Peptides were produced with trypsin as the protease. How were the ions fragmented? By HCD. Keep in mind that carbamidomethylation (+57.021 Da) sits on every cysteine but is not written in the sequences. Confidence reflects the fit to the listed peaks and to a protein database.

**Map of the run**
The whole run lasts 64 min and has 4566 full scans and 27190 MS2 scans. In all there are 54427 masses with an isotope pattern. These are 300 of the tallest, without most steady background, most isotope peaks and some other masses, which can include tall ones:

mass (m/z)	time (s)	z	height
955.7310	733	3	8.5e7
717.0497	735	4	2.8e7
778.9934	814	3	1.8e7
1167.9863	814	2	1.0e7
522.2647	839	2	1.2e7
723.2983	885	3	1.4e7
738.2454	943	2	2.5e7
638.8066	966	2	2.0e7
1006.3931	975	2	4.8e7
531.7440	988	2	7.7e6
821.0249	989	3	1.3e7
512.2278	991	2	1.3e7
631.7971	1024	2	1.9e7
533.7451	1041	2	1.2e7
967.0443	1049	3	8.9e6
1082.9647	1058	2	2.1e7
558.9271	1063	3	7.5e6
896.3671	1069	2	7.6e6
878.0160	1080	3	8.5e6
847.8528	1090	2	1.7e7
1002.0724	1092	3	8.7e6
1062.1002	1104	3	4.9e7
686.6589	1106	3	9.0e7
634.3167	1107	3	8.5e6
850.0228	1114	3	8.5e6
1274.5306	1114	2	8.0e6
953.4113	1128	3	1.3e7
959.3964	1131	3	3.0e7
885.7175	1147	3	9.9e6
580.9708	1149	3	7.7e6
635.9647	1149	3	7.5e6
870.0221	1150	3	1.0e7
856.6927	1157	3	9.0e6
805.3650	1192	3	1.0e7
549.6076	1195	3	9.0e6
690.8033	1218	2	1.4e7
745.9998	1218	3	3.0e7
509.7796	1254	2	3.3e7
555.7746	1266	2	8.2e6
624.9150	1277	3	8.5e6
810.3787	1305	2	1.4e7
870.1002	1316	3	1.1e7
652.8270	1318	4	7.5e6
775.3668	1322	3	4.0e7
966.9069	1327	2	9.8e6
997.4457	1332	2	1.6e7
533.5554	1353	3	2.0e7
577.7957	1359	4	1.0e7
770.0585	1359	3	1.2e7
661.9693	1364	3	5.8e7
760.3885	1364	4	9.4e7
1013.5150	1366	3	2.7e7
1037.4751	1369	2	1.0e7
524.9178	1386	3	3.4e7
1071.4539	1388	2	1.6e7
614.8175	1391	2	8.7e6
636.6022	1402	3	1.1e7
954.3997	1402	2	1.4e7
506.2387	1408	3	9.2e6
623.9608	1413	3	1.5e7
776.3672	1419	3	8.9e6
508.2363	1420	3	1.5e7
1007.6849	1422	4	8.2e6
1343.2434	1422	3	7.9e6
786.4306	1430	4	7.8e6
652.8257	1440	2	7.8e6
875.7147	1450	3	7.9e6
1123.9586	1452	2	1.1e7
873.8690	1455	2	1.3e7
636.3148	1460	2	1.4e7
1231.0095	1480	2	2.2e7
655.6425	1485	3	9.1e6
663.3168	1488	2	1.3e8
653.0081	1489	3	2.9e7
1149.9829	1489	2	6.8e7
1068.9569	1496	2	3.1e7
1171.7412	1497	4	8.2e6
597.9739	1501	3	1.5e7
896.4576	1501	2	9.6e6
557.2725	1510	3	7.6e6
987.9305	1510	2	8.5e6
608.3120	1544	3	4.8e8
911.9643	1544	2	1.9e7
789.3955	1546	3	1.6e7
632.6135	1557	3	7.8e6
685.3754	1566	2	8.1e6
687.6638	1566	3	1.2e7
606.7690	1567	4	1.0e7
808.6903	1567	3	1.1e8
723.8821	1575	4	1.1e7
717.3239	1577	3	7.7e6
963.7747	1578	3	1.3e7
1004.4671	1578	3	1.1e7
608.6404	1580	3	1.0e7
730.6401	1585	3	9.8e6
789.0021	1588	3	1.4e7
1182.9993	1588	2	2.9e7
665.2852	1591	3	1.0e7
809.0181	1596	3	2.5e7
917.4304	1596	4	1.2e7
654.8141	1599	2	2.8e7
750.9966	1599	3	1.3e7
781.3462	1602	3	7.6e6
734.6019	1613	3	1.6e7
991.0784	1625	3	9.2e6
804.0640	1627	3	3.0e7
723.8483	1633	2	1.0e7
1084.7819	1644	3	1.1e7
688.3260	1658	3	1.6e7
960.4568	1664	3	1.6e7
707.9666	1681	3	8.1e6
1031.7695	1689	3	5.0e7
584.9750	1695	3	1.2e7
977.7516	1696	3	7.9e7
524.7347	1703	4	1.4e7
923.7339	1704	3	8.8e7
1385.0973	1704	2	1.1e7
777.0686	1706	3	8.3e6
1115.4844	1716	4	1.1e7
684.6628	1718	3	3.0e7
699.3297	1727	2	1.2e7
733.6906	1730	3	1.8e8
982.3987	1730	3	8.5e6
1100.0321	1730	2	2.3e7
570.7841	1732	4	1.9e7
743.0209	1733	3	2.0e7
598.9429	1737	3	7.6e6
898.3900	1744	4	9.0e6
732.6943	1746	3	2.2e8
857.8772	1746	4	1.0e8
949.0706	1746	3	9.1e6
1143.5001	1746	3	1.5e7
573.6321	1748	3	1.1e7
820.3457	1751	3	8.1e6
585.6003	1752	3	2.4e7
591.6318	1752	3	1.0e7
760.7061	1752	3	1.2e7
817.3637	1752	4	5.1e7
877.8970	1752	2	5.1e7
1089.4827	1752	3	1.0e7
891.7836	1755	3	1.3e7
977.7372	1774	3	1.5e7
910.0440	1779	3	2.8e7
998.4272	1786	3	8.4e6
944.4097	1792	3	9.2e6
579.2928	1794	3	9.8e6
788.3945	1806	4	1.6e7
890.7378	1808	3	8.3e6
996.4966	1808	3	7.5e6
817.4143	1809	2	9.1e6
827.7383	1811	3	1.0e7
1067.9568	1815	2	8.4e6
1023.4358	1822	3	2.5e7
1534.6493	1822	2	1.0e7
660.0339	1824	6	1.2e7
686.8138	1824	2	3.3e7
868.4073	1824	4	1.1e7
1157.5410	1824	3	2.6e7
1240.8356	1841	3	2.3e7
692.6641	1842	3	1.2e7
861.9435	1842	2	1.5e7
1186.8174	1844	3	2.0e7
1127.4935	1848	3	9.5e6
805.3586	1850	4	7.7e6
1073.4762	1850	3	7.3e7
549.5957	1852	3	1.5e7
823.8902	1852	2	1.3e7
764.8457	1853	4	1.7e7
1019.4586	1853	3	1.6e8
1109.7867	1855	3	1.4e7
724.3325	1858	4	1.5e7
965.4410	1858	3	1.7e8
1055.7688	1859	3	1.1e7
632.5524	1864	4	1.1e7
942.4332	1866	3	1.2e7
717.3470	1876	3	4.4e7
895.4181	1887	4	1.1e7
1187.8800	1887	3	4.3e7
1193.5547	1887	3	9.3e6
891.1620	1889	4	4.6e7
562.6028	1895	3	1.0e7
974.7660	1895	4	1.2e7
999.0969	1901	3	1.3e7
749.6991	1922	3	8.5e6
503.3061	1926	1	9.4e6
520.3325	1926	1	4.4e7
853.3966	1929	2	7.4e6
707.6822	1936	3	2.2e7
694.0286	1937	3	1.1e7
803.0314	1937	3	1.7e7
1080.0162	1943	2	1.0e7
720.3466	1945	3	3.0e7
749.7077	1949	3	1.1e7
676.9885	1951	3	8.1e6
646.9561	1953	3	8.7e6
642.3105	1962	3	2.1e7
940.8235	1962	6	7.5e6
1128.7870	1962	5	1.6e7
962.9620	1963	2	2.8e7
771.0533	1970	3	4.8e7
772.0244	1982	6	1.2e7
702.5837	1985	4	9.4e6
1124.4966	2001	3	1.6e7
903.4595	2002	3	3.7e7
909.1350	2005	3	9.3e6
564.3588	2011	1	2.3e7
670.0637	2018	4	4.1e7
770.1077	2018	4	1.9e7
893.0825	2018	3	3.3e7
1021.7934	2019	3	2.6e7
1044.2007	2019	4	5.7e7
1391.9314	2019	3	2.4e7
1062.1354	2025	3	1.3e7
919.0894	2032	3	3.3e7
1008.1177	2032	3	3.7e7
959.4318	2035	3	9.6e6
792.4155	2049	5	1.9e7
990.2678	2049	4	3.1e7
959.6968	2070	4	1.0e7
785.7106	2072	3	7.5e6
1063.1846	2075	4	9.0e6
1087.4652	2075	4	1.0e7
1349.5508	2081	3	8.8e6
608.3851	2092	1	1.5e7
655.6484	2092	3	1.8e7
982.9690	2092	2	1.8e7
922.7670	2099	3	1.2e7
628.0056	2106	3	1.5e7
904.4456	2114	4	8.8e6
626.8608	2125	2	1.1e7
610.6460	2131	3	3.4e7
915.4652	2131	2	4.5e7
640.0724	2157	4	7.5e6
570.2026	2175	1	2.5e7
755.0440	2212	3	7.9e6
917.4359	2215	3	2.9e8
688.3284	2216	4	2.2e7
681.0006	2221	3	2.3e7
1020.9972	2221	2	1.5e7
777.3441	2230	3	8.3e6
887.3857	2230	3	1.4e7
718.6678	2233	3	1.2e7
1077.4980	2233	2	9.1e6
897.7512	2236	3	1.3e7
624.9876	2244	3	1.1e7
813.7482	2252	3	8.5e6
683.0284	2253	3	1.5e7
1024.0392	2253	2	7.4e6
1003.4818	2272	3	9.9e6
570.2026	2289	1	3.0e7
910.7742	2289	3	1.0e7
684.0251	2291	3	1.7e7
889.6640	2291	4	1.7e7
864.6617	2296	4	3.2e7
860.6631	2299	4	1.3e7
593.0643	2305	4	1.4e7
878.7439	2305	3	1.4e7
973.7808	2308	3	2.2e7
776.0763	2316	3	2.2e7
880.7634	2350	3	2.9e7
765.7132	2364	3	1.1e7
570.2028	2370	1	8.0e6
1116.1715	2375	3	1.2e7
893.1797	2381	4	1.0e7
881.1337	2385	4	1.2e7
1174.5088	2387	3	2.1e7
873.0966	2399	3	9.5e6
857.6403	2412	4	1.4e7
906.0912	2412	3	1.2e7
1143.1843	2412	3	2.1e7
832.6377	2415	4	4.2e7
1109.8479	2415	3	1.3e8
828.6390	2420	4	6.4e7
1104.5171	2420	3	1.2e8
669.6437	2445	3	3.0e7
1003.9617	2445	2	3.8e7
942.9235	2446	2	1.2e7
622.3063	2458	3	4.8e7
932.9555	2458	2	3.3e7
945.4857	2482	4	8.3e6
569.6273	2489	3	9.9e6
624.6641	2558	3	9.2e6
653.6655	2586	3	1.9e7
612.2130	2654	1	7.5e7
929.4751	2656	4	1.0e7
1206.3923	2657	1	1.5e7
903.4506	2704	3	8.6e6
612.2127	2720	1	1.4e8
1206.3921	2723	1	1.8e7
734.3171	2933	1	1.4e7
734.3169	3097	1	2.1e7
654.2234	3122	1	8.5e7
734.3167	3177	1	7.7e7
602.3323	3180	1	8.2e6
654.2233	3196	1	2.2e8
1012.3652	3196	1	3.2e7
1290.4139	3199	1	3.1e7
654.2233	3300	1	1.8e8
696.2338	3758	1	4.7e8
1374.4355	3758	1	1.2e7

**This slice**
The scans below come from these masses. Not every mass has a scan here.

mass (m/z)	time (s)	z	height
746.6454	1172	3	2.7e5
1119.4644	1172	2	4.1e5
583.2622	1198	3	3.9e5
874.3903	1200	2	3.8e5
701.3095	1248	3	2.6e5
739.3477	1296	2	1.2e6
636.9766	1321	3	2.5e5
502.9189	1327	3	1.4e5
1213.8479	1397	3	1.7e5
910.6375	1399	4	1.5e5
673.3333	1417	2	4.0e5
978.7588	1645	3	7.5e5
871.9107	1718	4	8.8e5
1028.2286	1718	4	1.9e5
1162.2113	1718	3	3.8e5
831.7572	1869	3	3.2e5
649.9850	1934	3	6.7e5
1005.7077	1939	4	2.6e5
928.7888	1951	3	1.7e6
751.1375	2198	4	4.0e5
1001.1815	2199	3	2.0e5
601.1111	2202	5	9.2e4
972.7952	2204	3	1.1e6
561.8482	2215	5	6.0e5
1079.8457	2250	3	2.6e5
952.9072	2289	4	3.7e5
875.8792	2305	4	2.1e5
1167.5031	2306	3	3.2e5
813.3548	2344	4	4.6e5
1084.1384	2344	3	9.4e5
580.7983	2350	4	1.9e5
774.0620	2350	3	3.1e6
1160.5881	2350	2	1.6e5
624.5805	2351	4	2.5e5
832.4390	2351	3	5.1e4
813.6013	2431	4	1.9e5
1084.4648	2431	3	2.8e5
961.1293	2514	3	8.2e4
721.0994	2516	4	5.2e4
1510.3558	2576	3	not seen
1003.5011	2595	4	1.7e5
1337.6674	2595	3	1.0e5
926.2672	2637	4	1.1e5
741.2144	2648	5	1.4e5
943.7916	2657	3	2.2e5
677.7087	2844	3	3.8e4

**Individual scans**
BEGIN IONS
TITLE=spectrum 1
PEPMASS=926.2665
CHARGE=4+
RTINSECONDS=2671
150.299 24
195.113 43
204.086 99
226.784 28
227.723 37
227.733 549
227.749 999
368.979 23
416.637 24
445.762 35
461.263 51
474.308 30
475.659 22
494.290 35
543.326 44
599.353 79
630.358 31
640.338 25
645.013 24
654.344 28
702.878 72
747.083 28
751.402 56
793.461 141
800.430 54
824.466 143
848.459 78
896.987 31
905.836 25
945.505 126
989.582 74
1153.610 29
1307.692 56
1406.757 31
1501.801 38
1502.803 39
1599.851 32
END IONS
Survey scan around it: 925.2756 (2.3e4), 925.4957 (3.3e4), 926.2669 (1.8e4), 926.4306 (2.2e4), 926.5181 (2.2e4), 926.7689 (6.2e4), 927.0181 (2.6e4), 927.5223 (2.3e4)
Suggested sequence: PVPPPPPPPLPPPPPPLGAPPPPPPPGPPISTDAPSLR
How sure: 0.60
Marked peaks:
543.326  y5
1153.610  y11
1307.692  y13
654.344  y13++
702.878  y14++
1501.801  y15
751.402  y15++
848.459  y17++
896.987  y18++
945.505  y19++
989.582  b10
640.338  y6-H2O
599.353  PPPPPL internal
1502.803  y15 isotope

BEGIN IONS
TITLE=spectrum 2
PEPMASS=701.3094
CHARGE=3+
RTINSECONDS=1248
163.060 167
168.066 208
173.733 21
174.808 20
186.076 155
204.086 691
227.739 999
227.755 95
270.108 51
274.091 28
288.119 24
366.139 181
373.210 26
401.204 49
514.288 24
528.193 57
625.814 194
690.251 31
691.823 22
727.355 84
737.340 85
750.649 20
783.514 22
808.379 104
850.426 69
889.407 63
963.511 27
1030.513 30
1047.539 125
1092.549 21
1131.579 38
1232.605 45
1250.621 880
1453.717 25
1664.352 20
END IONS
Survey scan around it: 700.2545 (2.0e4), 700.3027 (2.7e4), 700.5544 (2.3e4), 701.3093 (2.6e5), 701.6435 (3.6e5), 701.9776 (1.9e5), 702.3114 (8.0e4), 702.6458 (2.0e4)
Suggested sequence: GTEILGN[+1054.3700]STR
How sure: 0.90
Marked peaks:
288.119  b3
401.204  b4
514.288  b5
270.108  b3-H2O
373.210  a4
168.066  ox HexNAc-2H2O
186.076  ox HexNAc-H2O
204.086  ox HexNAc
366.139  ox HexHexNAc
528.193  ox Hex2HexNAc
625.814  Y1++
727.355  Y2++
808.379  Y3++
889.407  Y4++
1047.539  Y0
1250.621  Y1
1453.717  Y2

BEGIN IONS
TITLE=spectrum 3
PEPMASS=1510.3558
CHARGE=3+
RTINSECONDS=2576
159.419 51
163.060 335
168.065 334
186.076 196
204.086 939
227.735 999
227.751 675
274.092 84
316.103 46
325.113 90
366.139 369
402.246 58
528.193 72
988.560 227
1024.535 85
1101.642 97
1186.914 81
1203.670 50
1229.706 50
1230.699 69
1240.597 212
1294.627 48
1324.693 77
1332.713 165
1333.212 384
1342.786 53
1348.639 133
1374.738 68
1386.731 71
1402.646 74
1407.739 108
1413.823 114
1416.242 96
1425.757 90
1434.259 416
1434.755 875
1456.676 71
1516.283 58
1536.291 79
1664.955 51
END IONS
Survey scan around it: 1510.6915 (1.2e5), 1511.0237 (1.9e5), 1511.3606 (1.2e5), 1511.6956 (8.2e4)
Suggested sequence: N[+1864.6342]GSAGQLSQSAHLALQLPYNVLGLGR
How sure: 0.90
Marked peaks:
402.246  y4
988.560  y9
1101.642  y10
1229.706  y11
1342.786  y12
1413.823  y13
1203.670  y23++
168.065  ox HexNAc-2H2O
186.076  ox HexNAc-H2O
204.086  ox HexNAc
366.139  ox HexHexNAc
528.193  ox Hex2HexNAc
1332.713  Y0++
1434.259  Y1++
1230.699  y11 isotope
1333.212  Y0++ isotope
1434.755  Y1++ isotope

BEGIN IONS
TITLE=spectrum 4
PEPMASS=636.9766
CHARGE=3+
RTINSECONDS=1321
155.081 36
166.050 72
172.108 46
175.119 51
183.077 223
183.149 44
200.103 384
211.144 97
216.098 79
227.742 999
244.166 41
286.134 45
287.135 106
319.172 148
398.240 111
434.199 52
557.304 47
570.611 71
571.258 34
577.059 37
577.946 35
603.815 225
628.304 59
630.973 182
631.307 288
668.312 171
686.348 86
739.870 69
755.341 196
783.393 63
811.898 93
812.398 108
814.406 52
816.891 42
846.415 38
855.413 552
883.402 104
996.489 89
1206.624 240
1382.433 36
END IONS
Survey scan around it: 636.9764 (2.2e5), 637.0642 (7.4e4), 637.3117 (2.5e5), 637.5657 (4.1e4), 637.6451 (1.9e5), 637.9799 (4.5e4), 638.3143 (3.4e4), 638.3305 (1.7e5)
Suggested sequence: AQSGSGSQPLLQSPHDSGR
How sure: 0.99
Marked peaks:
175.119  y1
319.172  y3
434.199  y4
571.258  y5
286.134  y5++
668.312  y6
755.341  y7
883.402  y8
996.489  y9
1206.624  y11
603.815  y11++
739.870  y14++
783.393  y15++
811.898  y16++
855.413  y17++
570.611  y17+++
200.103  b2
287.135  b3
846.415  y17-H2O++
183.077  b2-NH3
172.108  a2
630.973  precursor-H2O+++
631.307  precursor-NH3+++
183.149  PL-CO internal
211.144  PL internal
216.098  QS internal
812.398  y16++ isotope

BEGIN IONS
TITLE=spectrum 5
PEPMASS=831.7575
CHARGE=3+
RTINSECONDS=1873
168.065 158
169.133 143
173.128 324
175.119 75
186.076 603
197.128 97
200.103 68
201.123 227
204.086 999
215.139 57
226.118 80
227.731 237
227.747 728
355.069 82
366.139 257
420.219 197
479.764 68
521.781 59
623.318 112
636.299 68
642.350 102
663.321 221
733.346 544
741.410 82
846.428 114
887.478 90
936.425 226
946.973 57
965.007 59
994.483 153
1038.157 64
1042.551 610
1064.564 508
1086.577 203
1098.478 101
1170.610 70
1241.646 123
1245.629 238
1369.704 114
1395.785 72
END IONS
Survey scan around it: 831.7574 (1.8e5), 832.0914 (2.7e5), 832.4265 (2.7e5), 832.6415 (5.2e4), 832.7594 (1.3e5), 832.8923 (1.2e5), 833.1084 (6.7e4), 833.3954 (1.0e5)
Suggested sequence: TVLTGTSVQAQPVLPTDSASR + O-linked sugar of composition HexNAc1Hex1 (+365.132 Da) (site open)
How sure: 0.90
Marked peaks:
175.119  y1
420.219  y4
636.299  y6
733.346  y7
846.428  y8
1042.551  y10
521.781  y10++
1170.610  y11
1241.646  y12
1369.704  y13
201.123  b2
887.478  b9
1086.577  b11
1395.785  b14
642.350  b7-H2O
741.410  b8-H2O
173.128  a2
168.065  ox HexNAc-2H2O
186.076  ox HexNAc-H2O
204.086  ox HexNAc
366.139  ox HexHexNAc
1064.564  Y0++
169.133  PV-CO internal
197.128  PV internal
200.103  QA internal
215.139  LT internal
226.118  QP internal

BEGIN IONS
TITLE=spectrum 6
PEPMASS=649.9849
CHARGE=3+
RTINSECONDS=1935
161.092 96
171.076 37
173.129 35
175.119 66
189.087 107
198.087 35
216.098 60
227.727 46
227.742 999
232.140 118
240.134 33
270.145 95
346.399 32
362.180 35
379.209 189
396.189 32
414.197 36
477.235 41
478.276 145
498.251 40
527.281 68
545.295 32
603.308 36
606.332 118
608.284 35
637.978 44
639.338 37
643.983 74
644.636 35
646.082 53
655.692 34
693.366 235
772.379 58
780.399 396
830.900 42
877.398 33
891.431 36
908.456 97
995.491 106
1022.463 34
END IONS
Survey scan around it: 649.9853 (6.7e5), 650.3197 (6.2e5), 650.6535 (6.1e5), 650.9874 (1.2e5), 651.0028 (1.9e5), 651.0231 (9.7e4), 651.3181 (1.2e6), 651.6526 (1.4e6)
Suggested sequence: TSVGSITSGYSQSSQVFGR
How sure: 0.99
Marked peaks:
175.119  y1
232.140  y2
379.209  y3
478.276  y4
606.332  y5
693.366  y6
780.399  y7
908.456  y8
995.491  y9
498.251  y9++
830.900  y16++
189.087  b2
545.295  b6
362.180  y3-NH3
891.431  y8-NH3
171.076  b2-H2O
270.145  b3-H2O
414.197  b5-H2O
527.281  b6-H2O
772.379  b9-H2O
161.092  a2
643.983  precursor-H2O+++
198.087  SQ-H2O internal
216.098  SQ internal

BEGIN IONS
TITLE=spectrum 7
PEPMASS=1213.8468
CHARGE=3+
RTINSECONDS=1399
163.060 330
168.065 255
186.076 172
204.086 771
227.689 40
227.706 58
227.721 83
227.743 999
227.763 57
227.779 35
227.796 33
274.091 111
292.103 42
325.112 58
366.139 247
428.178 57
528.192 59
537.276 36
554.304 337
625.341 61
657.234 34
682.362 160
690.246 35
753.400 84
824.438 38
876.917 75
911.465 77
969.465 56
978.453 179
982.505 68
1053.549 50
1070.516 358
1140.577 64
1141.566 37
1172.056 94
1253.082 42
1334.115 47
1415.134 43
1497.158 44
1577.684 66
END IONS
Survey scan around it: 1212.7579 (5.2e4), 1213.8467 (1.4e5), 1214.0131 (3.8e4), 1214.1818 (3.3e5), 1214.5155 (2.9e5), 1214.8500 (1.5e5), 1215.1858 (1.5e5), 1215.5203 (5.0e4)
Suggested sequence: ALPGGTDNASAASAAGAPGPQR plus an N-glycan near 1703 Da; its composition is open
How sure: 0.90
Marked peaks:
554.304  y5
625.341  y6
682.362  y7
753.400  y8
824.438  y9
911.465  y10
982.505  y11
1053.549  y12
1140.577  y13
876.917  y20++
537.276  y5-NH3
168.065  ox HexNAc-2H2O
186.076  ox HexNAc-H2O
204.086  ox HexNAc
366.139  ox HexHexNAc
528.192  ox Hex2HexNAc
1070.516  Y1++
1172.056  Y2++
1253.082  Y3++
1334.115  Y4++
1415.134  Y5++
428.178  PGGTD internal

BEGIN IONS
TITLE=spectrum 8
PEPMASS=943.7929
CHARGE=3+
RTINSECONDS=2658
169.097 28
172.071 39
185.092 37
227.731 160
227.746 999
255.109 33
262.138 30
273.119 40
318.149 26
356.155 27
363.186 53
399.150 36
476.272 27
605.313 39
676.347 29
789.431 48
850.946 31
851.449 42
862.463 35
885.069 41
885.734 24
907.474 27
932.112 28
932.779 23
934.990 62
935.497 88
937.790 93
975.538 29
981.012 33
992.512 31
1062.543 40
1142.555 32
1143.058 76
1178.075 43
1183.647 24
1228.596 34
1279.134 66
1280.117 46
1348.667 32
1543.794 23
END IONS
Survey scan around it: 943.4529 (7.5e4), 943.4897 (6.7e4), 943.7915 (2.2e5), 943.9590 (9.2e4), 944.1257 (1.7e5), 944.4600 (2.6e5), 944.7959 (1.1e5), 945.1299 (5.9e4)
Suggested sequence: NGTTTACYFGTIHTDSSLILAEITDK
How sure: 0.99
Marked peaks:
262.138  y2
363.186  y3
476.272  y4
605.313  y5
676.347  y6
789.431  y7
907.474  y17++
981.012  y18++
1062.543  y19++
1142.555  y20++
1178.075  y21++
1228.596  y22++
1279.134  y23++
172.071  b2
273.119  b3
255.109  b3-H2O
356.155  b4-H2O
937.790  precursor-H2O+++
1143.058  y20++ isotope

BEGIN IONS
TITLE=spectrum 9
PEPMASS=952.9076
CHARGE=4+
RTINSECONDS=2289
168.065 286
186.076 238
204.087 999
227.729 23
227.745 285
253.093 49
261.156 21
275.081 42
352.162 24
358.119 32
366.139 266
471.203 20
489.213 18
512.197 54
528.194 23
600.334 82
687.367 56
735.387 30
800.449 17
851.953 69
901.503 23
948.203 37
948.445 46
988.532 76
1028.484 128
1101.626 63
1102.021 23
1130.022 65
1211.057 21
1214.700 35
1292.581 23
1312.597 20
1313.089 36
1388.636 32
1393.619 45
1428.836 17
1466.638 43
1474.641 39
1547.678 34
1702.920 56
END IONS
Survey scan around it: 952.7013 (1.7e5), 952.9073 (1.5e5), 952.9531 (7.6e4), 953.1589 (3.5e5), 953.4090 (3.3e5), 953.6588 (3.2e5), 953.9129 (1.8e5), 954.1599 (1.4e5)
Suggested sequence: no peptide assigned

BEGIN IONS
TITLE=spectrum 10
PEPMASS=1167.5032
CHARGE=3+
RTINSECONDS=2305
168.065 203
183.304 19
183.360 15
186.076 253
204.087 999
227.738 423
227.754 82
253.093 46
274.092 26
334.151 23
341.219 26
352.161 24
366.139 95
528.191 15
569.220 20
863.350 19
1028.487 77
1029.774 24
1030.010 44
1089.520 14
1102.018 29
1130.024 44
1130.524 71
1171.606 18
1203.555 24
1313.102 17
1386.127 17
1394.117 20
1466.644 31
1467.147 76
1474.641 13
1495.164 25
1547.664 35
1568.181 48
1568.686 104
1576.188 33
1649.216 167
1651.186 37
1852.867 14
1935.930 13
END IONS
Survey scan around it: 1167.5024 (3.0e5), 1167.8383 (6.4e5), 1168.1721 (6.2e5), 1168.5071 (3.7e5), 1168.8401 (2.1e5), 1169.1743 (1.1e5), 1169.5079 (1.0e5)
Suggested sequence: HDVFCGFLLCTNLTR plus an N-glycan near 1648 Da; its composition is open
How sure: 0.90
Marked peaks:
253.093  b2
352.161  b3
863.350  b7
1089.520  b9
334.151  b3-H2O
168.065  ox HexNAc-2H2O
186.076  ox HexNAc-H2O
204.087  ox HexNAc
366.139  ox HexHexNAc
528.191  ox Hex2HexNAc
1028.487  Y1++
1130.024  Y2++
1852.867  Y0
1130.524  Y2++ isotope

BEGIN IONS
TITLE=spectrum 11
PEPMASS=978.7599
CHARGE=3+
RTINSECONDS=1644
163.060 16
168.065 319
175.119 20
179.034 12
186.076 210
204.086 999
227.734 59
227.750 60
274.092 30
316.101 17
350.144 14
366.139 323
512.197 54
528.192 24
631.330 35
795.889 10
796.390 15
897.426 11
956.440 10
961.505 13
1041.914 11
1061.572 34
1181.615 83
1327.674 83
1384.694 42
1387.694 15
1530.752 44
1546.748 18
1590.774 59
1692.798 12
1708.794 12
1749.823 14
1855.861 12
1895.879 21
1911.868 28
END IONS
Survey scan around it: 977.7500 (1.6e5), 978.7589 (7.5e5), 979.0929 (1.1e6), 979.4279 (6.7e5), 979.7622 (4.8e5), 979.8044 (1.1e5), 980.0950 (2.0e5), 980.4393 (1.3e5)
Suggested sequence: unassigned

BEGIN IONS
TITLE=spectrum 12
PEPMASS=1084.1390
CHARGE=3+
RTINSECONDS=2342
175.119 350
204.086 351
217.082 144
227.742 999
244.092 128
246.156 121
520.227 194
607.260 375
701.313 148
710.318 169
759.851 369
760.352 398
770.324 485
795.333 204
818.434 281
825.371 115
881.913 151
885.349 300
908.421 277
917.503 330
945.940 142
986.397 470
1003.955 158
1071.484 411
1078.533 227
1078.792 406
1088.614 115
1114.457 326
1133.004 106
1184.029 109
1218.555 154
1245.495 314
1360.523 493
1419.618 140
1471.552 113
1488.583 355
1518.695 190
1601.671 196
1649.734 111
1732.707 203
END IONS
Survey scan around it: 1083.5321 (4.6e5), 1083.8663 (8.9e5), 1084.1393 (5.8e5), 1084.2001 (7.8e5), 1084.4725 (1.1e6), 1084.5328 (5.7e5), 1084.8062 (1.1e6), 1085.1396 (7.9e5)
Suggested sequence: VSQGHNGDLYFSNVMLQDMQTDYSCNAR
How sure: 0.99
Marked peaks:
175.119  y1
246.156  y2
520.227  y4
607.260  y5
770.324  y6
885.349  y7
986.397  y8
1114.457  y9
1245.495  y10
1360.523  y11
1488.583  y12
1601.671  y13
1732.707  y14
795.333  b8
908.421  b9
1071.484  b10
1218.555  b11
1419.618  b13
710.318  b13++
1518.695  b14
759.851  b14++
1649.734  b15
825.371  b15++
881.913  b16++
945.940  b17++
1133.004  b20++
1471.552  y12-NH3
701.313  b13-H2O++
217.082  TD internal
244.092  QD internal
760.352  b14++ isotope

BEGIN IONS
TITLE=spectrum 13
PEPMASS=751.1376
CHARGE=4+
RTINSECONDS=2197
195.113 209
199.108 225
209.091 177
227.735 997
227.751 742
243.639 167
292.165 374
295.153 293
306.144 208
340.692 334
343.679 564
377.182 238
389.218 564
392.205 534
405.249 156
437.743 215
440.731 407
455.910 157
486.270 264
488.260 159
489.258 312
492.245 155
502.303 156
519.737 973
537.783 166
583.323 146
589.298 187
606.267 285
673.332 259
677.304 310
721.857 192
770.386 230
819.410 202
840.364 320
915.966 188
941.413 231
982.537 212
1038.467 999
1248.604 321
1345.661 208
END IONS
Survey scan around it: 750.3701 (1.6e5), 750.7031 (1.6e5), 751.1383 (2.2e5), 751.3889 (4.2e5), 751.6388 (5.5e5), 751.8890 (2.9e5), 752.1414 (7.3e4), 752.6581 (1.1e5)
Suggested sequence: EPPAPPPPPPPPPPPPPPPLPTYASCSPR
How sure: 0.90
Marked peaks:
606.267  y5
677.304  y6
840.364  y7
941.413  y8
1038.467  y9
519.737  y9++
1248.604  y11
1345.661  y12
673.332  y12++
721.857  y13++
770.386  y14++
915.966  y17++
492.245  b5
589.298  b6
209.091  b2-H2O
306.144  b3-H2O
377.182  b4-H2O
199.108  a2
195.113  PP internal
292.165  PPP internal
389.218  PPPP internal
405.249  PPPL internal
486.270  PPPPP internal
502.303  PPPPL internal
583.323  PPPPPP internal

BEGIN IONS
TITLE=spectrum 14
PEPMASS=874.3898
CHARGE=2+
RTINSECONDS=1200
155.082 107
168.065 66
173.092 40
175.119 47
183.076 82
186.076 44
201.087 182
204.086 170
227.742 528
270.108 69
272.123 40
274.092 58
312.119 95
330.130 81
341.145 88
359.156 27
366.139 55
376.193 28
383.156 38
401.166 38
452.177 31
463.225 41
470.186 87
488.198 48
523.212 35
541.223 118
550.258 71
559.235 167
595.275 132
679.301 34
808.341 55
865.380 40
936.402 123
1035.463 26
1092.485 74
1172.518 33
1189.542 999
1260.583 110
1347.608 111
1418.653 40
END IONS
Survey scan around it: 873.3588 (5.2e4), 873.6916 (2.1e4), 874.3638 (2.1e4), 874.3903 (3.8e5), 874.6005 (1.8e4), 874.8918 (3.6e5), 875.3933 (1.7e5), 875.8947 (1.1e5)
Suggested sequence: EAEASAPGVQEESSSNR
How sure: 0.99
Marked peaks:
175.119  y1
376.193  y3
463.225  y4
550.258  y5
679.301  y6
808.341  y7
936.402  y8
1035.463  y9
1092.485  y10
1189.542  y11
595.275  y11++
1260.583  y12
1347.608  y13
1418.653  y14
201.087  b2
330.130  b3
401.166  b4
488.198  b5
559.235  b6
1172.518  y11-NH3
183.076  b2-H2O
312.119  b3-H2O
383.156  b4-H2O
470.186  b5-H2O
541.223  b6-H2O
173.092  a2
865.380  precursor-H2O++
155.082  PG internal
272.123  AEA internal
359.156  AEAS internal

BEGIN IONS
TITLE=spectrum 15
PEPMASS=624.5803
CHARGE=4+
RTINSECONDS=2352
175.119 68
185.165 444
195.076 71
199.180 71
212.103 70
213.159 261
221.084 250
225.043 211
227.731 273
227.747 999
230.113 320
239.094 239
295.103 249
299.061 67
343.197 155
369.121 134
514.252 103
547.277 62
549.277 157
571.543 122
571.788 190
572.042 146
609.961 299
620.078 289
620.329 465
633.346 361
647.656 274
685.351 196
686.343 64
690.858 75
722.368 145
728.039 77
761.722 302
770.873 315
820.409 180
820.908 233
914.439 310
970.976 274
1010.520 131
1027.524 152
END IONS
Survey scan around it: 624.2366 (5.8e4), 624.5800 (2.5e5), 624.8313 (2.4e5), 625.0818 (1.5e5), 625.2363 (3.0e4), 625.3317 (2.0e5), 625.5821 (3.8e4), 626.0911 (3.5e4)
Suggested sequence: VLTQLLGMVCDVRPQVHPNYR
How sure: 0.99
Marked peaks:
175.119  y1
549.277  y4
686.343  y5
1010.520  y8
633.346  y10++
690.858  y11++
770.873  y12++
514.252  y12+++
820.409  y13++
547.277  y13+++
914.439  y15++
609.961  y15+++
970.976  y16++
647.656  y16+++
1027.524  y17++
685.351  y17+++
728.039  y18+++
761.722  y19+++
571.543  y19++++
213.159  b2
185.165  a2
620.078  precursor-H2O++++
620.329  precursor-NH3++++
212.103  PN internal
230.113  TQ internal
343.197  LTQ internal
820.908  y13++ isotope

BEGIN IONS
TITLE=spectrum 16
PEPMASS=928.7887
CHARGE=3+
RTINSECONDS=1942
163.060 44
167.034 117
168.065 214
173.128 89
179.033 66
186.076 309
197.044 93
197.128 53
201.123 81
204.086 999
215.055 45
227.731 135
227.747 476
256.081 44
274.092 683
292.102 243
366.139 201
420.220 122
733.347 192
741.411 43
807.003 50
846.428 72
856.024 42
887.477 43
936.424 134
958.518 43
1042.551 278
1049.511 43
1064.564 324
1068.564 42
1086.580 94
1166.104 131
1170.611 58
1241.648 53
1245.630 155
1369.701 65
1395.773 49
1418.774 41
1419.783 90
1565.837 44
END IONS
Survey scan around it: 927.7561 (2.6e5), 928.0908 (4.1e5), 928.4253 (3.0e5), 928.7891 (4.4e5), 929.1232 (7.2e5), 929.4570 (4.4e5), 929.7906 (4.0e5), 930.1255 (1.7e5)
Suggested sequence: TVLTGTSVQAQPVLPTDSASR with O-linked sugar of composition HexNAc1Hex1NeuAc1 (+656.228 Da); the site is not settled
How sure: 0.90
Marked peaks:
420.220  y4
733.347  y7
846.428  y8
1042.551  y10
1170.611  y11
1241.648  y12
1369.701  y13
201.123  b2
887.477  b9
958.518  b10
1086.580  b11
1395.773  b14
741.411  b8-H2O
1068.564  b11-H2O
173.128  a2
168.065  ox HexNAc-2H2O
186.076  ox HexNAc-H2O
204.086  ox HexNAc
274.092  ox NeuAc-H2O
292.102  ox NeuAc
366.139  ox HexHexNAc
1064.564  Y0++
1166.104  Y1++
197.128  PV internal

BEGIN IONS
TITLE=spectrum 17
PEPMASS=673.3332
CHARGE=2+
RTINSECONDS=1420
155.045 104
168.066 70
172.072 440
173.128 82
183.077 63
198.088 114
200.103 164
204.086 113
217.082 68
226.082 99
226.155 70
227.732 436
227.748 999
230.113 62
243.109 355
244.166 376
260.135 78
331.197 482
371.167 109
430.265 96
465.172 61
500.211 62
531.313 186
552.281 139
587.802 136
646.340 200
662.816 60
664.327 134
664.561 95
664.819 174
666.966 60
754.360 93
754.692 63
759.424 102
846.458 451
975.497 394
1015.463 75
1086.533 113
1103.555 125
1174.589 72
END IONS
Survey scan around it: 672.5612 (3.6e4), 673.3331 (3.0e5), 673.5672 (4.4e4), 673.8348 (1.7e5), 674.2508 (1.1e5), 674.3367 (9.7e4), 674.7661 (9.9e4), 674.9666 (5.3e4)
Suggested sequence: GNAQESLDTVSPK
How sure: 0.99
Marked peaks:
244.166  y2
331.197  y3
430.265  y4
531.313  y5
646.340  y6
759.424  y7
846.458  y8
975.497  y9
1103.555  y10
552.281  y10++
1174.589  y11
587.802  y11++
172.072  b2
243.109  b3
371.167  b4
500.211  b5
1015.463  b10
226.155  y2-H2O
1086.533  y10-NH3
155.045  b2-NH3
226.082  b3-NH3
664.327  precursor-H2O++
664.819  precursor-NH3++
200.103  AQ internal
217.082  ES internal

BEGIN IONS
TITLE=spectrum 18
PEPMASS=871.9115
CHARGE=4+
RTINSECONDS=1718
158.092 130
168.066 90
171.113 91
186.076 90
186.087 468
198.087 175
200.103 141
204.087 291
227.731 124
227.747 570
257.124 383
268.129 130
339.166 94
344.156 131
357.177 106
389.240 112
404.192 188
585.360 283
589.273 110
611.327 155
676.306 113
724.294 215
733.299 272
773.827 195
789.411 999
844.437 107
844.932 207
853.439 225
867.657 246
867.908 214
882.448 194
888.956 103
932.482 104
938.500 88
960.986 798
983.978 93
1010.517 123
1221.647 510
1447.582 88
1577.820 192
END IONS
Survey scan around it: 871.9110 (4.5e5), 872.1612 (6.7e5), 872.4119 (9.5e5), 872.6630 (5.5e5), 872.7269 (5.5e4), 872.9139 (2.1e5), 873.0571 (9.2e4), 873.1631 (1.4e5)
Suggested sequence: NAAFGQSGGANSDSNSVGSAQPTSAPSVESHPVLEK
How sure: 0.90
Marked peaks:
389.240  y3
585.360  y5
938.500  y8
1221.647  y11
611.327  y11++
1577.820  y15
789.411  y15++
853.439  y16++
888.956  y17++
932.482  y18++
960.986  y19++
1010.517  y20++
186.087  b2
257.124  b3
404.192  b4
589.273  b6
676.306  b7
844.437  y16-H2O++
844.932  y16-NH3++
1447.582  b16-H2O
158.092  a2
867.657  precursor-NH3++++
200.103  AQ internal
344.156  GSAQ internal
357.177  PTSA internal
867.908  precursor-NH3++++ isotope

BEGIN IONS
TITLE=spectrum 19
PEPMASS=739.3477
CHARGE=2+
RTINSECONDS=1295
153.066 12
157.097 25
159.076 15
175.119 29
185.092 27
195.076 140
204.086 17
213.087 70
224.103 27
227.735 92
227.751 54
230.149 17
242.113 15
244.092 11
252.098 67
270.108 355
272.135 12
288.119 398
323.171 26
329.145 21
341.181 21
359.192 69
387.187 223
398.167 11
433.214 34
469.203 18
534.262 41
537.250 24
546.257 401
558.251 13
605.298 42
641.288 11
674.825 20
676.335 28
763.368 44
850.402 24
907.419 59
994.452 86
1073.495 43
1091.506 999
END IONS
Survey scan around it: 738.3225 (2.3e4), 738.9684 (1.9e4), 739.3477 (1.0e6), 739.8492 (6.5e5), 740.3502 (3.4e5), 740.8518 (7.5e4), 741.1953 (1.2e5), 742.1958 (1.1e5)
Suggested sequence: [+42.0106]-STGVPSGSSAATGSNR
How sure: 0.99
Marked peaks:
175.119  y1
433.214  y4
534.262  y5
605.298  y6
676.335  y7
763.368  y8
850.402  y9
907.419  y10
994.452  y11
1091.506  y12
546.257  y12++
674.825  y15++
288.119  b3
387.187  b4
272.135  y2-NH3
1073.495  y12-H2O
537.250  y12-H2O++
213.087  b2-H2O
270.108  b3-H2O
359.192  a4
157.097  GV internal
159.076  TG internal
185.092  PS internal
224.103  PSG-H2O internal
242.113  PSG internal
329.145  PSGS internal
341.181  GVPS internal

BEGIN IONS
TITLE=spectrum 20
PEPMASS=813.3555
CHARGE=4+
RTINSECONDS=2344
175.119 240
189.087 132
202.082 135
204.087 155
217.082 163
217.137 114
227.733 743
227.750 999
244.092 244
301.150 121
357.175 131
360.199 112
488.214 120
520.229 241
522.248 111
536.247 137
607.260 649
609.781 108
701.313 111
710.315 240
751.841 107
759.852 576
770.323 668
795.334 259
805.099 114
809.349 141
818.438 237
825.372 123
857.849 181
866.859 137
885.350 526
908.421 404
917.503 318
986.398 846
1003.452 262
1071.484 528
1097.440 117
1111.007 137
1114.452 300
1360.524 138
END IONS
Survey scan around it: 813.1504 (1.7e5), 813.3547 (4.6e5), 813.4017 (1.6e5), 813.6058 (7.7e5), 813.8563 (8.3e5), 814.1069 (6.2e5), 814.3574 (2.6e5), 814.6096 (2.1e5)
The same neutral mass as scan 12, at another charge and at about the same time. The peaks in common include that scan's y1, y4, y5, y6, y7, y8, y9 and y11.
Suggested sequence: VSQGHNGDLYFSNVMLQDMQTDYSCNAR
How sure: 0.99
Marked peaks:
175.119  y1
360.199  y3
520.229  y4
607.260  y5
770.323  y6
885.350  y7
986.398  y8
1114.452  y9
1360.524  y11
866.859  y14++
795.334  b8
908.421  b9
1071.484  b10
536.247  b10++
609.781  b11++
710.315  b13++
759.852  b14++
825.372  b15++
1003.452  b18++
1097.440  y9-NH3
857.849  y14-H2O++
701.313  b13-H2O++
189.087  TD-CO internal
202.082  SN internal
217.082  TD internal
244.092  QD internal
301.150  SNV internal
357.175  LQD internal
488.214  MLQD internal

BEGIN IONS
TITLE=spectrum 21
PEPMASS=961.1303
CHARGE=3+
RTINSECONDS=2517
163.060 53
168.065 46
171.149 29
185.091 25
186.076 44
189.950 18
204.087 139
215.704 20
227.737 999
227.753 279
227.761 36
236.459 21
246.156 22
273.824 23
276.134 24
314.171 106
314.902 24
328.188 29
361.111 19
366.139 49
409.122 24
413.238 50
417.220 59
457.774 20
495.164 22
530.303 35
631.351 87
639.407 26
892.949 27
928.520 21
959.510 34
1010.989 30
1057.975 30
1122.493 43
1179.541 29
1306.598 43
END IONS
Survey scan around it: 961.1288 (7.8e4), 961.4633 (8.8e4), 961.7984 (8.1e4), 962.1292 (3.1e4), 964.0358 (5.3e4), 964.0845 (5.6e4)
Suggested sequence: VVDVILGAFGACSASQGCMNNVTLGNAR
How sure: 0.90
Marked peaks:
246.156  y2
417.220  y4
530.303  y5
631.351  y6
1306.598  y12
314.171  b3
413.238  b4
639.407  b6
171.149  a2

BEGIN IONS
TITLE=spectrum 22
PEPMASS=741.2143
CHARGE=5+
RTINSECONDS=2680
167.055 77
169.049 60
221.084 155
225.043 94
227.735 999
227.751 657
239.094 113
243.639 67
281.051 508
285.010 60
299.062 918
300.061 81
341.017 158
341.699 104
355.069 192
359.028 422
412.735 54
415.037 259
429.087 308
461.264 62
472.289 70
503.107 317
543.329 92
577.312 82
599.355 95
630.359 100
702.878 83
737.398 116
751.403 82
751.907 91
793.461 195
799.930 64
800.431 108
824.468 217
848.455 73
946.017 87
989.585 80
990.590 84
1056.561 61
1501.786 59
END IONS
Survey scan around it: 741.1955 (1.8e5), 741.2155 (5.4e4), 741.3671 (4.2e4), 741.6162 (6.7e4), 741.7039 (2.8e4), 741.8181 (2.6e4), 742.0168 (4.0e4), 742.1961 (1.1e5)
Suggested sequence: PVPPPPPPPLPPPPPPLGAPPPPPPPGPPISTDAPSLR
How sure: 0.60
Marked peaks:
472.289  y4
543.329  y5
1056.561  y10
577.312  y11++
702.878  y14++
1501.786  y15
751.403  y15++
799.930  y16++
848.455  y17++
989.585  b10
751.907  y15++ isotope
800.431  y16++ isotope
990.590  b10 isotope

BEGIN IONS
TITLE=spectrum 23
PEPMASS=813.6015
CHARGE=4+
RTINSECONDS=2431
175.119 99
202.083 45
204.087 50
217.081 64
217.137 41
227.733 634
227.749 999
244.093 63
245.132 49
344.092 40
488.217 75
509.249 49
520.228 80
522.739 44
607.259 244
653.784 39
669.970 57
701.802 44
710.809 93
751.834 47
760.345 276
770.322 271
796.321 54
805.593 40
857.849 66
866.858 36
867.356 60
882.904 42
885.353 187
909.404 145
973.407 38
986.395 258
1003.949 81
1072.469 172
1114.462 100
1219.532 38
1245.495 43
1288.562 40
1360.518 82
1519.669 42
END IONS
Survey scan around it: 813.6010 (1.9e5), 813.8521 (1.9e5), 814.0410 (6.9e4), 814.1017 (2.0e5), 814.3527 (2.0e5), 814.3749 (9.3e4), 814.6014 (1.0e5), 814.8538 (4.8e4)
Compared with scan 12, the neutral mass is about 0.98 Da heavier. The peaks in common include scan 12's y4, y5, y6, y7, y8, y9, y10 and y11. Shifted by that mass, divided by the ion's charge: scan 12's b8 to 796.321, b9 to 909.404, b10 to 1072.469, b11 to 1219.532, b13++ to 710.809.
Suggested sequence: VSQGHN[+0.9840]GDLYFSNVMLQDMQTDYSCNAR
How sure: 0.90
Marked peaks:
175.119  y1
520.228  y4
607.259  y5
770.322  y6
885.353  y7
986.395  y8
1114.462  y9
1245.495  y10
1360.518  y11
866.858  y14++
973.407  y16++
509.249  b5
796.321  b8
909.404  b9
1072.469  b10
1219.532  b11
653.784  b12++
710.809  b13++
1519.669  b14
760.345  b14++
1003.949  b18++
857.849  y14-H2O++
1288.562  b12-H2O
701.802  b13-H2O++
751.834  b14-NH3++
202.083  SN internal
217.081  TD internal
217.137  ML-CO internal
244.093  QD internal
245.132  ML internal
488.217  MLQD internal
867.356  y14++ isotope

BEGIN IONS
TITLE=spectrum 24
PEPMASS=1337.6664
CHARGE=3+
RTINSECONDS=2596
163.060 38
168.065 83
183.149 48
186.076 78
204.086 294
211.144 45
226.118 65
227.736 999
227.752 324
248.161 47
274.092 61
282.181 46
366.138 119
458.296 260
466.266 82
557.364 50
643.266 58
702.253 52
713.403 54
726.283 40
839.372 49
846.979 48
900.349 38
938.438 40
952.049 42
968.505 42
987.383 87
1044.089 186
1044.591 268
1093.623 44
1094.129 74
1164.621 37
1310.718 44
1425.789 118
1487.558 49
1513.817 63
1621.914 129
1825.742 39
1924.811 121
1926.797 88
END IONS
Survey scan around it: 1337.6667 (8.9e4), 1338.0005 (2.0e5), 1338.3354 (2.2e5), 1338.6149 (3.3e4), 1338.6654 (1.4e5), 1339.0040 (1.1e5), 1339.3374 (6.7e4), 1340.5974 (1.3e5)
Suggested sequence: CQDSPNPTSPQDCPQIVPSPLAPVPTGGSQDILVPLTK
How sure: 0.90
Marked peaks:
248.161  y2
458.296  y4
557.364  y5
1425.789  y14
713.403  y14++
1621.914  y16
846.979  y17++
952.049  y19++
1044.089  y21++
1093.623  y22++
702.253  b6
900.349  b8
987.383  b9
1487.558  b13
1825.742  b16
1924.811  b17
1310.718  y13-H2O
282.181  PLA internal
466.266  PSPLA internal
726.283  PQDCPQ internal
1044.591  y21++ isotope
1094.129  y22++ isotope

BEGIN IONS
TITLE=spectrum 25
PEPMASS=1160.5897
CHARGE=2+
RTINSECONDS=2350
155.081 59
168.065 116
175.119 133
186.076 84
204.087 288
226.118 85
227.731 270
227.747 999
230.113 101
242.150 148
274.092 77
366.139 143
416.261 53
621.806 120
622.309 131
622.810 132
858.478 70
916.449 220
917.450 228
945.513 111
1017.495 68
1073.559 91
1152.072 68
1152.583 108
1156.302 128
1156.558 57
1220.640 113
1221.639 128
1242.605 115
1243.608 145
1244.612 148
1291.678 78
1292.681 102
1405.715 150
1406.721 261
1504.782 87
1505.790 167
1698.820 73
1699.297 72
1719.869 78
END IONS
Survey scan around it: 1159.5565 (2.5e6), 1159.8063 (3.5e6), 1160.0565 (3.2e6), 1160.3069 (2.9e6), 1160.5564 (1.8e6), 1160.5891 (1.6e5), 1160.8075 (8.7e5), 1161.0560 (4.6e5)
Suggested sequence: IQTQMDVVNAFQSGGSIQGALR
How sure: 0.90
Marked peaks:
175.119  y1
416.261  y4
858.478  y9
945.513  y10
1073.559  y11
1220.640  y12
1291.678  y13
1405.715  y14
1504.782  y15
242.150  b2
916.449  y18-H2O++
1152.072  precursor-NH3++
1152.583  precursor-NH3++ isotope
1221.639  y12 isotope
1292.681  y13 isotope

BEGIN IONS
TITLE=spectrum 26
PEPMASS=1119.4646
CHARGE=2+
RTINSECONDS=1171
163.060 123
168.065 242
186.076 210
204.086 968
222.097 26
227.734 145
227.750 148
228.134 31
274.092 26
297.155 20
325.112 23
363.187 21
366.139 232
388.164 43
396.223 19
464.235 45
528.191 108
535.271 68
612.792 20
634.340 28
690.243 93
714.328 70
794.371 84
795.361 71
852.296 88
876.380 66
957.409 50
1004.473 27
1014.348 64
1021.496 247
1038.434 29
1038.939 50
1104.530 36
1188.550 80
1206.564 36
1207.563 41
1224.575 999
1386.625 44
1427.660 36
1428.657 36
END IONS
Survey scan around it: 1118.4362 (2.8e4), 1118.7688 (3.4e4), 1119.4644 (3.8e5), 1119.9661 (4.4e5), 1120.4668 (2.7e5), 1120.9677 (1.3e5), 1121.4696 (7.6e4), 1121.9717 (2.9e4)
Suggested sequence: NICVATSEK, glycosylated (about 1216 Da of glycan, composition uncertain)
How sure: 0.90
Marked peaks:
363.187  y3
464.235  y4
535.271  y5
634.340  y6
794.371  y7
228.134  b2
388.164  b3
168.065  ox HexNAc-2H2O
186.076  ox HexNAc-H2O
204.086  ox HexNAc
366.139  ox HexHexNAc
528.191  ox Hex2HexNAc
612.792  Y1++
714.328  Y2++
795.361  Y3++
876.380  Y4++
957.409  Y5++
1021.496  Y0
1224.575  Y1
1427.660  Y2
1428.657  Y2 isotope

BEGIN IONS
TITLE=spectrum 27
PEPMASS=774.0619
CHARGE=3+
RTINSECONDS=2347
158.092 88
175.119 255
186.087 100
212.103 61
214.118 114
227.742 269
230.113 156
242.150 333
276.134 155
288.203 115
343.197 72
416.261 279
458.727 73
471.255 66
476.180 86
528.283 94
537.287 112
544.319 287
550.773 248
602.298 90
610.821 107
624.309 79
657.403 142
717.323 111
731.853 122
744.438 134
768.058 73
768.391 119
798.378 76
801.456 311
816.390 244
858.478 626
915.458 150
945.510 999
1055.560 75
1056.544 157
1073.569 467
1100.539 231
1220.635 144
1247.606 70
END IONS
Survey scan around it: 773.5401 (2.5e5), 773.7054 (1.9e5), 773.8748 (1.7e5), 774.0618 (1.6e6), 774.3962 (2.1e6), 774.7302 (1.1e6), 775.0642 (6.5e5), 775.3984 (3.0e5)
Same neutral mass as scan 25, in a different charge state and at about the same time. Shared peaks include that scan's b2, y1, y4, y9, y10, y11 and y12.
Suggested sequence: IQTQMDVVNAFQSGGSIQGALR
How sure: 0.99
Marked peaks:
175.119  y1
288.203  y2
416.261  y4
544.319  y5
657.403  y6
744.438  y7
801.456  y8
858.478  y9
945.510  y10
1073.569  y11
537.287  y11++
1220.635  y12
610.821  y12++
242.150  b2
343.197  b3
471.255  b4
602.298  b5
717.323  b6
816.390  b7
915.458  b8
1100.539  b10
1247.606  b11
158.092  y1-NH3
1055.560  y11-H2O
1056.544  y11-NH3
528.283  y11-H2O++
798.378  b7-H2O
768.058  precursor-H2O+++
768.391  precursor-NH3+++
186.087  NA internal
212.103  QT-H2O internal
214.118  VN internal
230.113  QT internal
276.134  FQ internal
476.180  TQMD internal

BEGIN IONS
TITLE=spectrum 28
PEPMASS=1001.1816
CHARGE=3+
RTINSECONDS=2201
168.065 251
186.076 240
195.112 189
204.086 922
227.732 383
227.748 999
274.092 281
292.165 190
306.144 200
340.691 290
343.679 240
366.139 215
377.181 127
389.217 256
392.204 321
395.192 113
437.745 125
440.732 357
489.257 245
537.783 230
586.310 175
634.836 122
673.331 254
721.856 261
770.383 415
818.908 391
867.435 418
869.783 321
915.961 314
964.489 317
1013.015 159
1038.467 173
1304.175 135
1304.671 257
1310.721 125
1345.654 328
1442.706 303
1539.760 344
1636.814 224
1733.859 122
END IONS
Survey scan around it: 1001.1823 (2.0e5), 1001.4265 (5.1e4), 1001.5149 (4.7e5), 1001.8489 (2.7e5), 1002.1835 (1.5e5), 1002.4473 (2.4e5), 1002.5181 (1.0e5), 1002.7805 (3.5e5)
The same neutral mass as scan 13, in a different charge state and at about the same time. The peaks in common include that scan's y9, y12, y12++, y13++, y14++ and y17++.
Suggested sequence: EPPAPPPPPPPPPPPPPPPLPTYASCSPR
How sure: 0.90
Marked peaks:
1038.467  y9
1345.654  y12
673.331  y12++
1442.706  y13
721.856  y13++
1539.760  y14
770.383  y14++
1636.814  y15
818.908  y15++
1733.859  y16
867.435  y16++
915.961  y17++
964.489  y18++
1013.015  y19++
1304.175  y25++
395.192  b4
306.144  b3-H2O
377.181  b4-H2O
195.112  PP internal
292.165  PPP internal
389.217  PPPP internal
1304.671  y25++ isotope

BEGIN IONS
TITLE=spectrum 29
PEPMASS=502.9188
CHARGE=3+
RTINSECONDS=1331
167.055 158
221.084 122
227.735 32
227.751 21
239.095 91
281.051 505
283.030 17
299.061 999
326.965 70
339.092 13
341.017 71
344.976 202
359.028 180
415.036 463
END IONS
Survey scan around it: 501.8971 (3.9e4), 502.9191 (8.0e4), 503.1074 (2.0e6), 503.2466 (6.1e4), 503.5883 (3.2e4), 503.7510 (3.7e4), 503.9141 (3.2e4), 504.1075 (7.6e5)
Suggested sequence: TPSPPEPEPAGTAQK
How sure: 0.60
Marked peaks: no assignments

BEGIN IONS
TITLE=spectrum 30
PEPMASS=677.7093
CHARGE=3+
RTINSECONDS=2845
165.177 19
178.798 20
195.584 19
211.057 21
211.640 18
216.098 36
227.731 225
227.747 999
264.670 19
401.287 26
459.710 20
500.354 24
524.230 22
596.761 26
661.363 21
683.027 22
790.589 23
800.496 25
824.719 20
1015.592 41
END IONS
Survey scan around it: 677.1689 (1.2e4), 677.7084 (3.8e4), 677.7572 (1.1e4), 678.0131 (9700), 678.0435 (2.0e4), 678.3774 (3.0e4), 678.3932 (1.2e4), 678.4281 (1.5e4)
Suggested sequence: FEAEILEAISQNSVVIIR
How sure: 0.60
Marked peaks:
401.287  y3
500.354  y4
800.496  y7
1015.592  y9

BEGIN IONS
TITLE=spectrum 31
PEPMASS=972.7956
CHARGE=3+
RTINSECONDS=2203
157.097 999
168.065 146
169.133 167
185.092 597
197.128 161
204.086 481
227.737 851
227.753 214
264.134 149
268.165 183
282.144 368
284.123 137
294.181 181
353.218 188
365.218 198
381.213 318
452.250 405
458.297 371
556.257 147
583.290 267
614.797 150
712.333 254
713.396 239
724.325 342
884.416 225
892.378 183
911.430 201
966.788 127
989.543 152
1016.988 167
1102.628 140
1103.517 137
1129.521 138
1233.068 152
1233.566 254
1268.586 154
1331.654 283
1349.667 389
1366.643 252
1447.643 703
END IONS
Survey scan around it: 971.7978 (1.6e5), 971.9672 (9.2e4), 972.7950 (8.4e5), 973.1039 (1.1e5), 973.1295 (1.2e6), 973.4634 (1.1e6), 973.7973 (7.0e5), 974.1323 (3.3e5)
Suggested sequence: SPPVAMETASTGVAAVPDALDHS[+79.9663]SSPTLK
How sure: 0.40
Competing matches: SPPVAMETASTGVAAVPDALDHSSS[+79.9663]PTLK (confidence 0.35); SPPVAMETASTGVAAVPDALDHSS[+79.9663]SPTLK (confidence 0.05)
The fragments leave the site open.
Marked peaks, assuming the first:
458.297  y4
1447.643  y13
724.325  y13++
1016.988  y20++
1233.068  y24++
1268.586  y25++
1366.643  y27++
911.430  y27+++
185.092  b2
282.144  b3
381.213  b4
452.250  b5
583.290  b6
712.333  b7
884.416  b9
1129.521  b12
1349.667  y13-H3PO4
264.134  b3-H2O
157.097  a2
353.218  a4
966.788  precursor-H2O+++
169.133  PV-CO internal
197.128  PV internal
268.165  PVA internal
284.123  PDA internal
294.181  PPV internal
365.218  PPVA internal
1233.566  y24++ isotope

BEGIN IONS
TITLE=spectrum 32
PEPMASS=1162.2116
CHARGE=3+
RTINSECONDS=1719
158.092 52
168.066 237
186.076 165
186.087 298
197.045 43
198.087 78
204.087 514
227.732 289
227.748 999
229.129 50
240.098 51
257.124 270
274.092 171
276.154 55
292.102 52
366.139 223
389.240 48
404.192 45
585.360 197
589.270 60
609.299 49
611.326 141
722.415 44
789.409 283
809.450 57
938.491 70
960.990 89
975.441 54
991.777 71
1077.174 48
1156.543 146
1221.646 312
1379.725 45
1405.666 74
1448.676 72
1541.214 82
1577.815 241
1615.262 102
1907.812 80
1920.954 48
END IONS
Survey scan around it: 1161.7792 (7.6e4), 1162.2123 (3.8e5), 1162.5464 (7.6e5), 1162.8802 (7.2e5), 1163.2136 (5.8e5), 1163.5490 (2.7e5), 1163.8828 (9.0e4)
The same neutral mass as scan 18, at another charge and at about the same time. Shared peaks include scan 18's y3, y5, y8, y11, y11++, y15, y15++ and y19++.
Suggested sequence: NAAFGQSGGANSDSNSVGSAQPTSAPSVESHPVLEK
How sure: 0.90
Marked peaks:
276.154  y2
389.240  y3
585.360  y5
722.415  y6
809.450  y7
938.491  y8
1221.646  y11
611.326  y11++
1379.725  y13
1577.815  y15
789.409  y15++
1920.954  y19
960.990  y19++
1448.676  y30++
1541.214  y32++
186.087  b2
257.124  b3
404.192  b4
589.270  b6
1907.812  b21
240.098  b3-NH3
158.092  a2
229.129  a3
1156.543  precursor-NH3+++

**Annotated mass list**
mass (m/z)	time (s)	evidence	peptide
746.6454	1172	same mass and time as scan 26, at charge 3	NICVATSEK carrying about 1216 Da of N-glycan of unsettled composition
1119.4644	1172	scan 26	NICVATSEK, glycosylated (about 1216 Da of glycan, composition uncertain)
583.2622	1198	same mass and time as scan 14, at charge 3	EAEASAPGVQEESSSNR
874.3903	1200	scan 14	EAEASAPGVQEESSSNR
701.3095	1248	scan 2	GTEILGN[+1054.3700]STR
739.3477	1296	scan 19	[+42.0106]-STGVPSGSSAATGSNR
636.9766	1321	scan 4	AQSGSGSQPLLQSPHDSGR
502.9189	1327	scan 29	TPSPPEPEPAGTAQK (uncertain)
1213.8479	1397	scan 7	ALPGGTDNASAASAAGAPGPQR plus an N-glycan near 1703 Da; its composition is open
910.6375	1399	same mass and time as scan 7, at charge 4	ALPGGTDNASAASAAGAPGPQR with an N-glycan of about 1703 Da, composition not settled
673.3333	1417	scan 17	GNAQESLDTVSPK
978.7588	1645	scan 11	unknown
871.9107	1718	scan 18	NAAFGQSGGANSDSNSVGSAQPTSAPSVESHPVLEK
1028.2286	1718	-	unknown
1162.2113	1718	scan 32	NAAFGQSGGANSDSNSVGSAQPTSAPSVESHPVLEK
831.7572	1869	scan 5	TVLTGTSVQAQPVLPTDSASR with O-linked sugar of composition HexNAc1Hex1 (+365.132 Da) (unlocalised)
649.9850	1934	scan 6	TSVGSITSGYSQSSQVFGR
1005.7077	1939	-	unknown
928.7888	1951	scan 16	TVLTGTSVQAQPVLPTDSASR and O-linked sugar of composition HexNAc1Hex1NeuAc1 (+656.228 Da), position not fixed by the fragments
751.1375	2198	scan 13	EPPAPPPPPPPPPPPPPPPLPTYASCSPR
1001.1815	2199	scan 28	EPPAPPPPPPPPPPPPPPPLPTYASCSPR
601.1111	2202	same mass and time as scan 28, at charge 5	EPPAPPPPPPPPPPPPPPPLPTYASCSPR
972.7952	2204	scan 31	SPPVAMETASTGVAAVPDALDHS[+79.9663]SSPTLK (only a guess)
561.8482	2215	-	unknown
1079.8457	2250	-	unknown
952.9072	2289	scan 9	unknown
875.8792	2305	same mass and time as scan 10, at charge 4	HDVFCGFLLCTNLTR carrying about 1648 Da of N-glycan of unsettled composition
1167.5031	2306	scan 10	HDVFCGFLLCTNLTR carrying about 1648 Da of N-glycan of unsettled composition
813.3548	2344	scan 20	VSQGHNGDLYFSNVMLQDMQTDYSCNAR
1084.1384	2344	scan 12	VSQGHNGDLYFSNVMLQDMQTDYSCNAR
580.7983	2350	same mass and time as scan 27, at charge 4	IQTQMDVVNAFQSGGSIQGALR
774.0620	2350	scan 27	IQTQMDVVNAFQSGGSIQGALR
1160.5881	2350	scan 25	IQTQMDVVNAFQSGGSIQGALR
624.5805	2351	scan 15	VLTQLLGMVCDVRPQVHPNYR
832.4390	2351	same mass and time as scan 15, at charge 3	VLTQLLGMVCDVRPQVHPNYR
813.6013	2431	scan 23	VSQGHN[+0.9840]GDLYFSNVMLQDMQTDYSCNAR
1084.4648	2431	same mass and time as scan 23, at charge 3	VSQGHN[+0.9840]GDLYFSNVMLQDMQTDYSCNAR
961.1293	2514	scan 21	VVDVILGAFGACSASQGCMNNVTLGNAR
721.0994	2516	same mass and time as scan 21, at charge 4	VVDVILGAFGACSASQGCMNNVTLGNAR
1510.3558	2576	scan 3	N[+1864.6342]GSAGQLSQSAHLALQLPYNVLGLGR
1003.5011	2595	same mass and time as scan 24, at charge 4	CQDSPNPTSPQDCPQIVPSPLAPVPTGGSQDILVPLTK
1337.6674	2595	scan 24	CQDSPNPTSPQDCPQIVPSPLAPVPTGGSQDILVPLTK
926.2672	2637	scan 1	PVPPPPPPPLPPPPPPLGAPPPPPPPGPPISTDAPSLR (uncertain)
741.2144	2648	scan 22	PVPPPPPPPLPPPPPPLGAPPPPPPPGPPISTDAPSLR (uncertain)
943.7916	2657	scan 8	NGTTTACYFGTIHTDSSLILAEITDK
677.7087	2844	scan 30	FEAEILEAISQNSVVIIR (uncertain)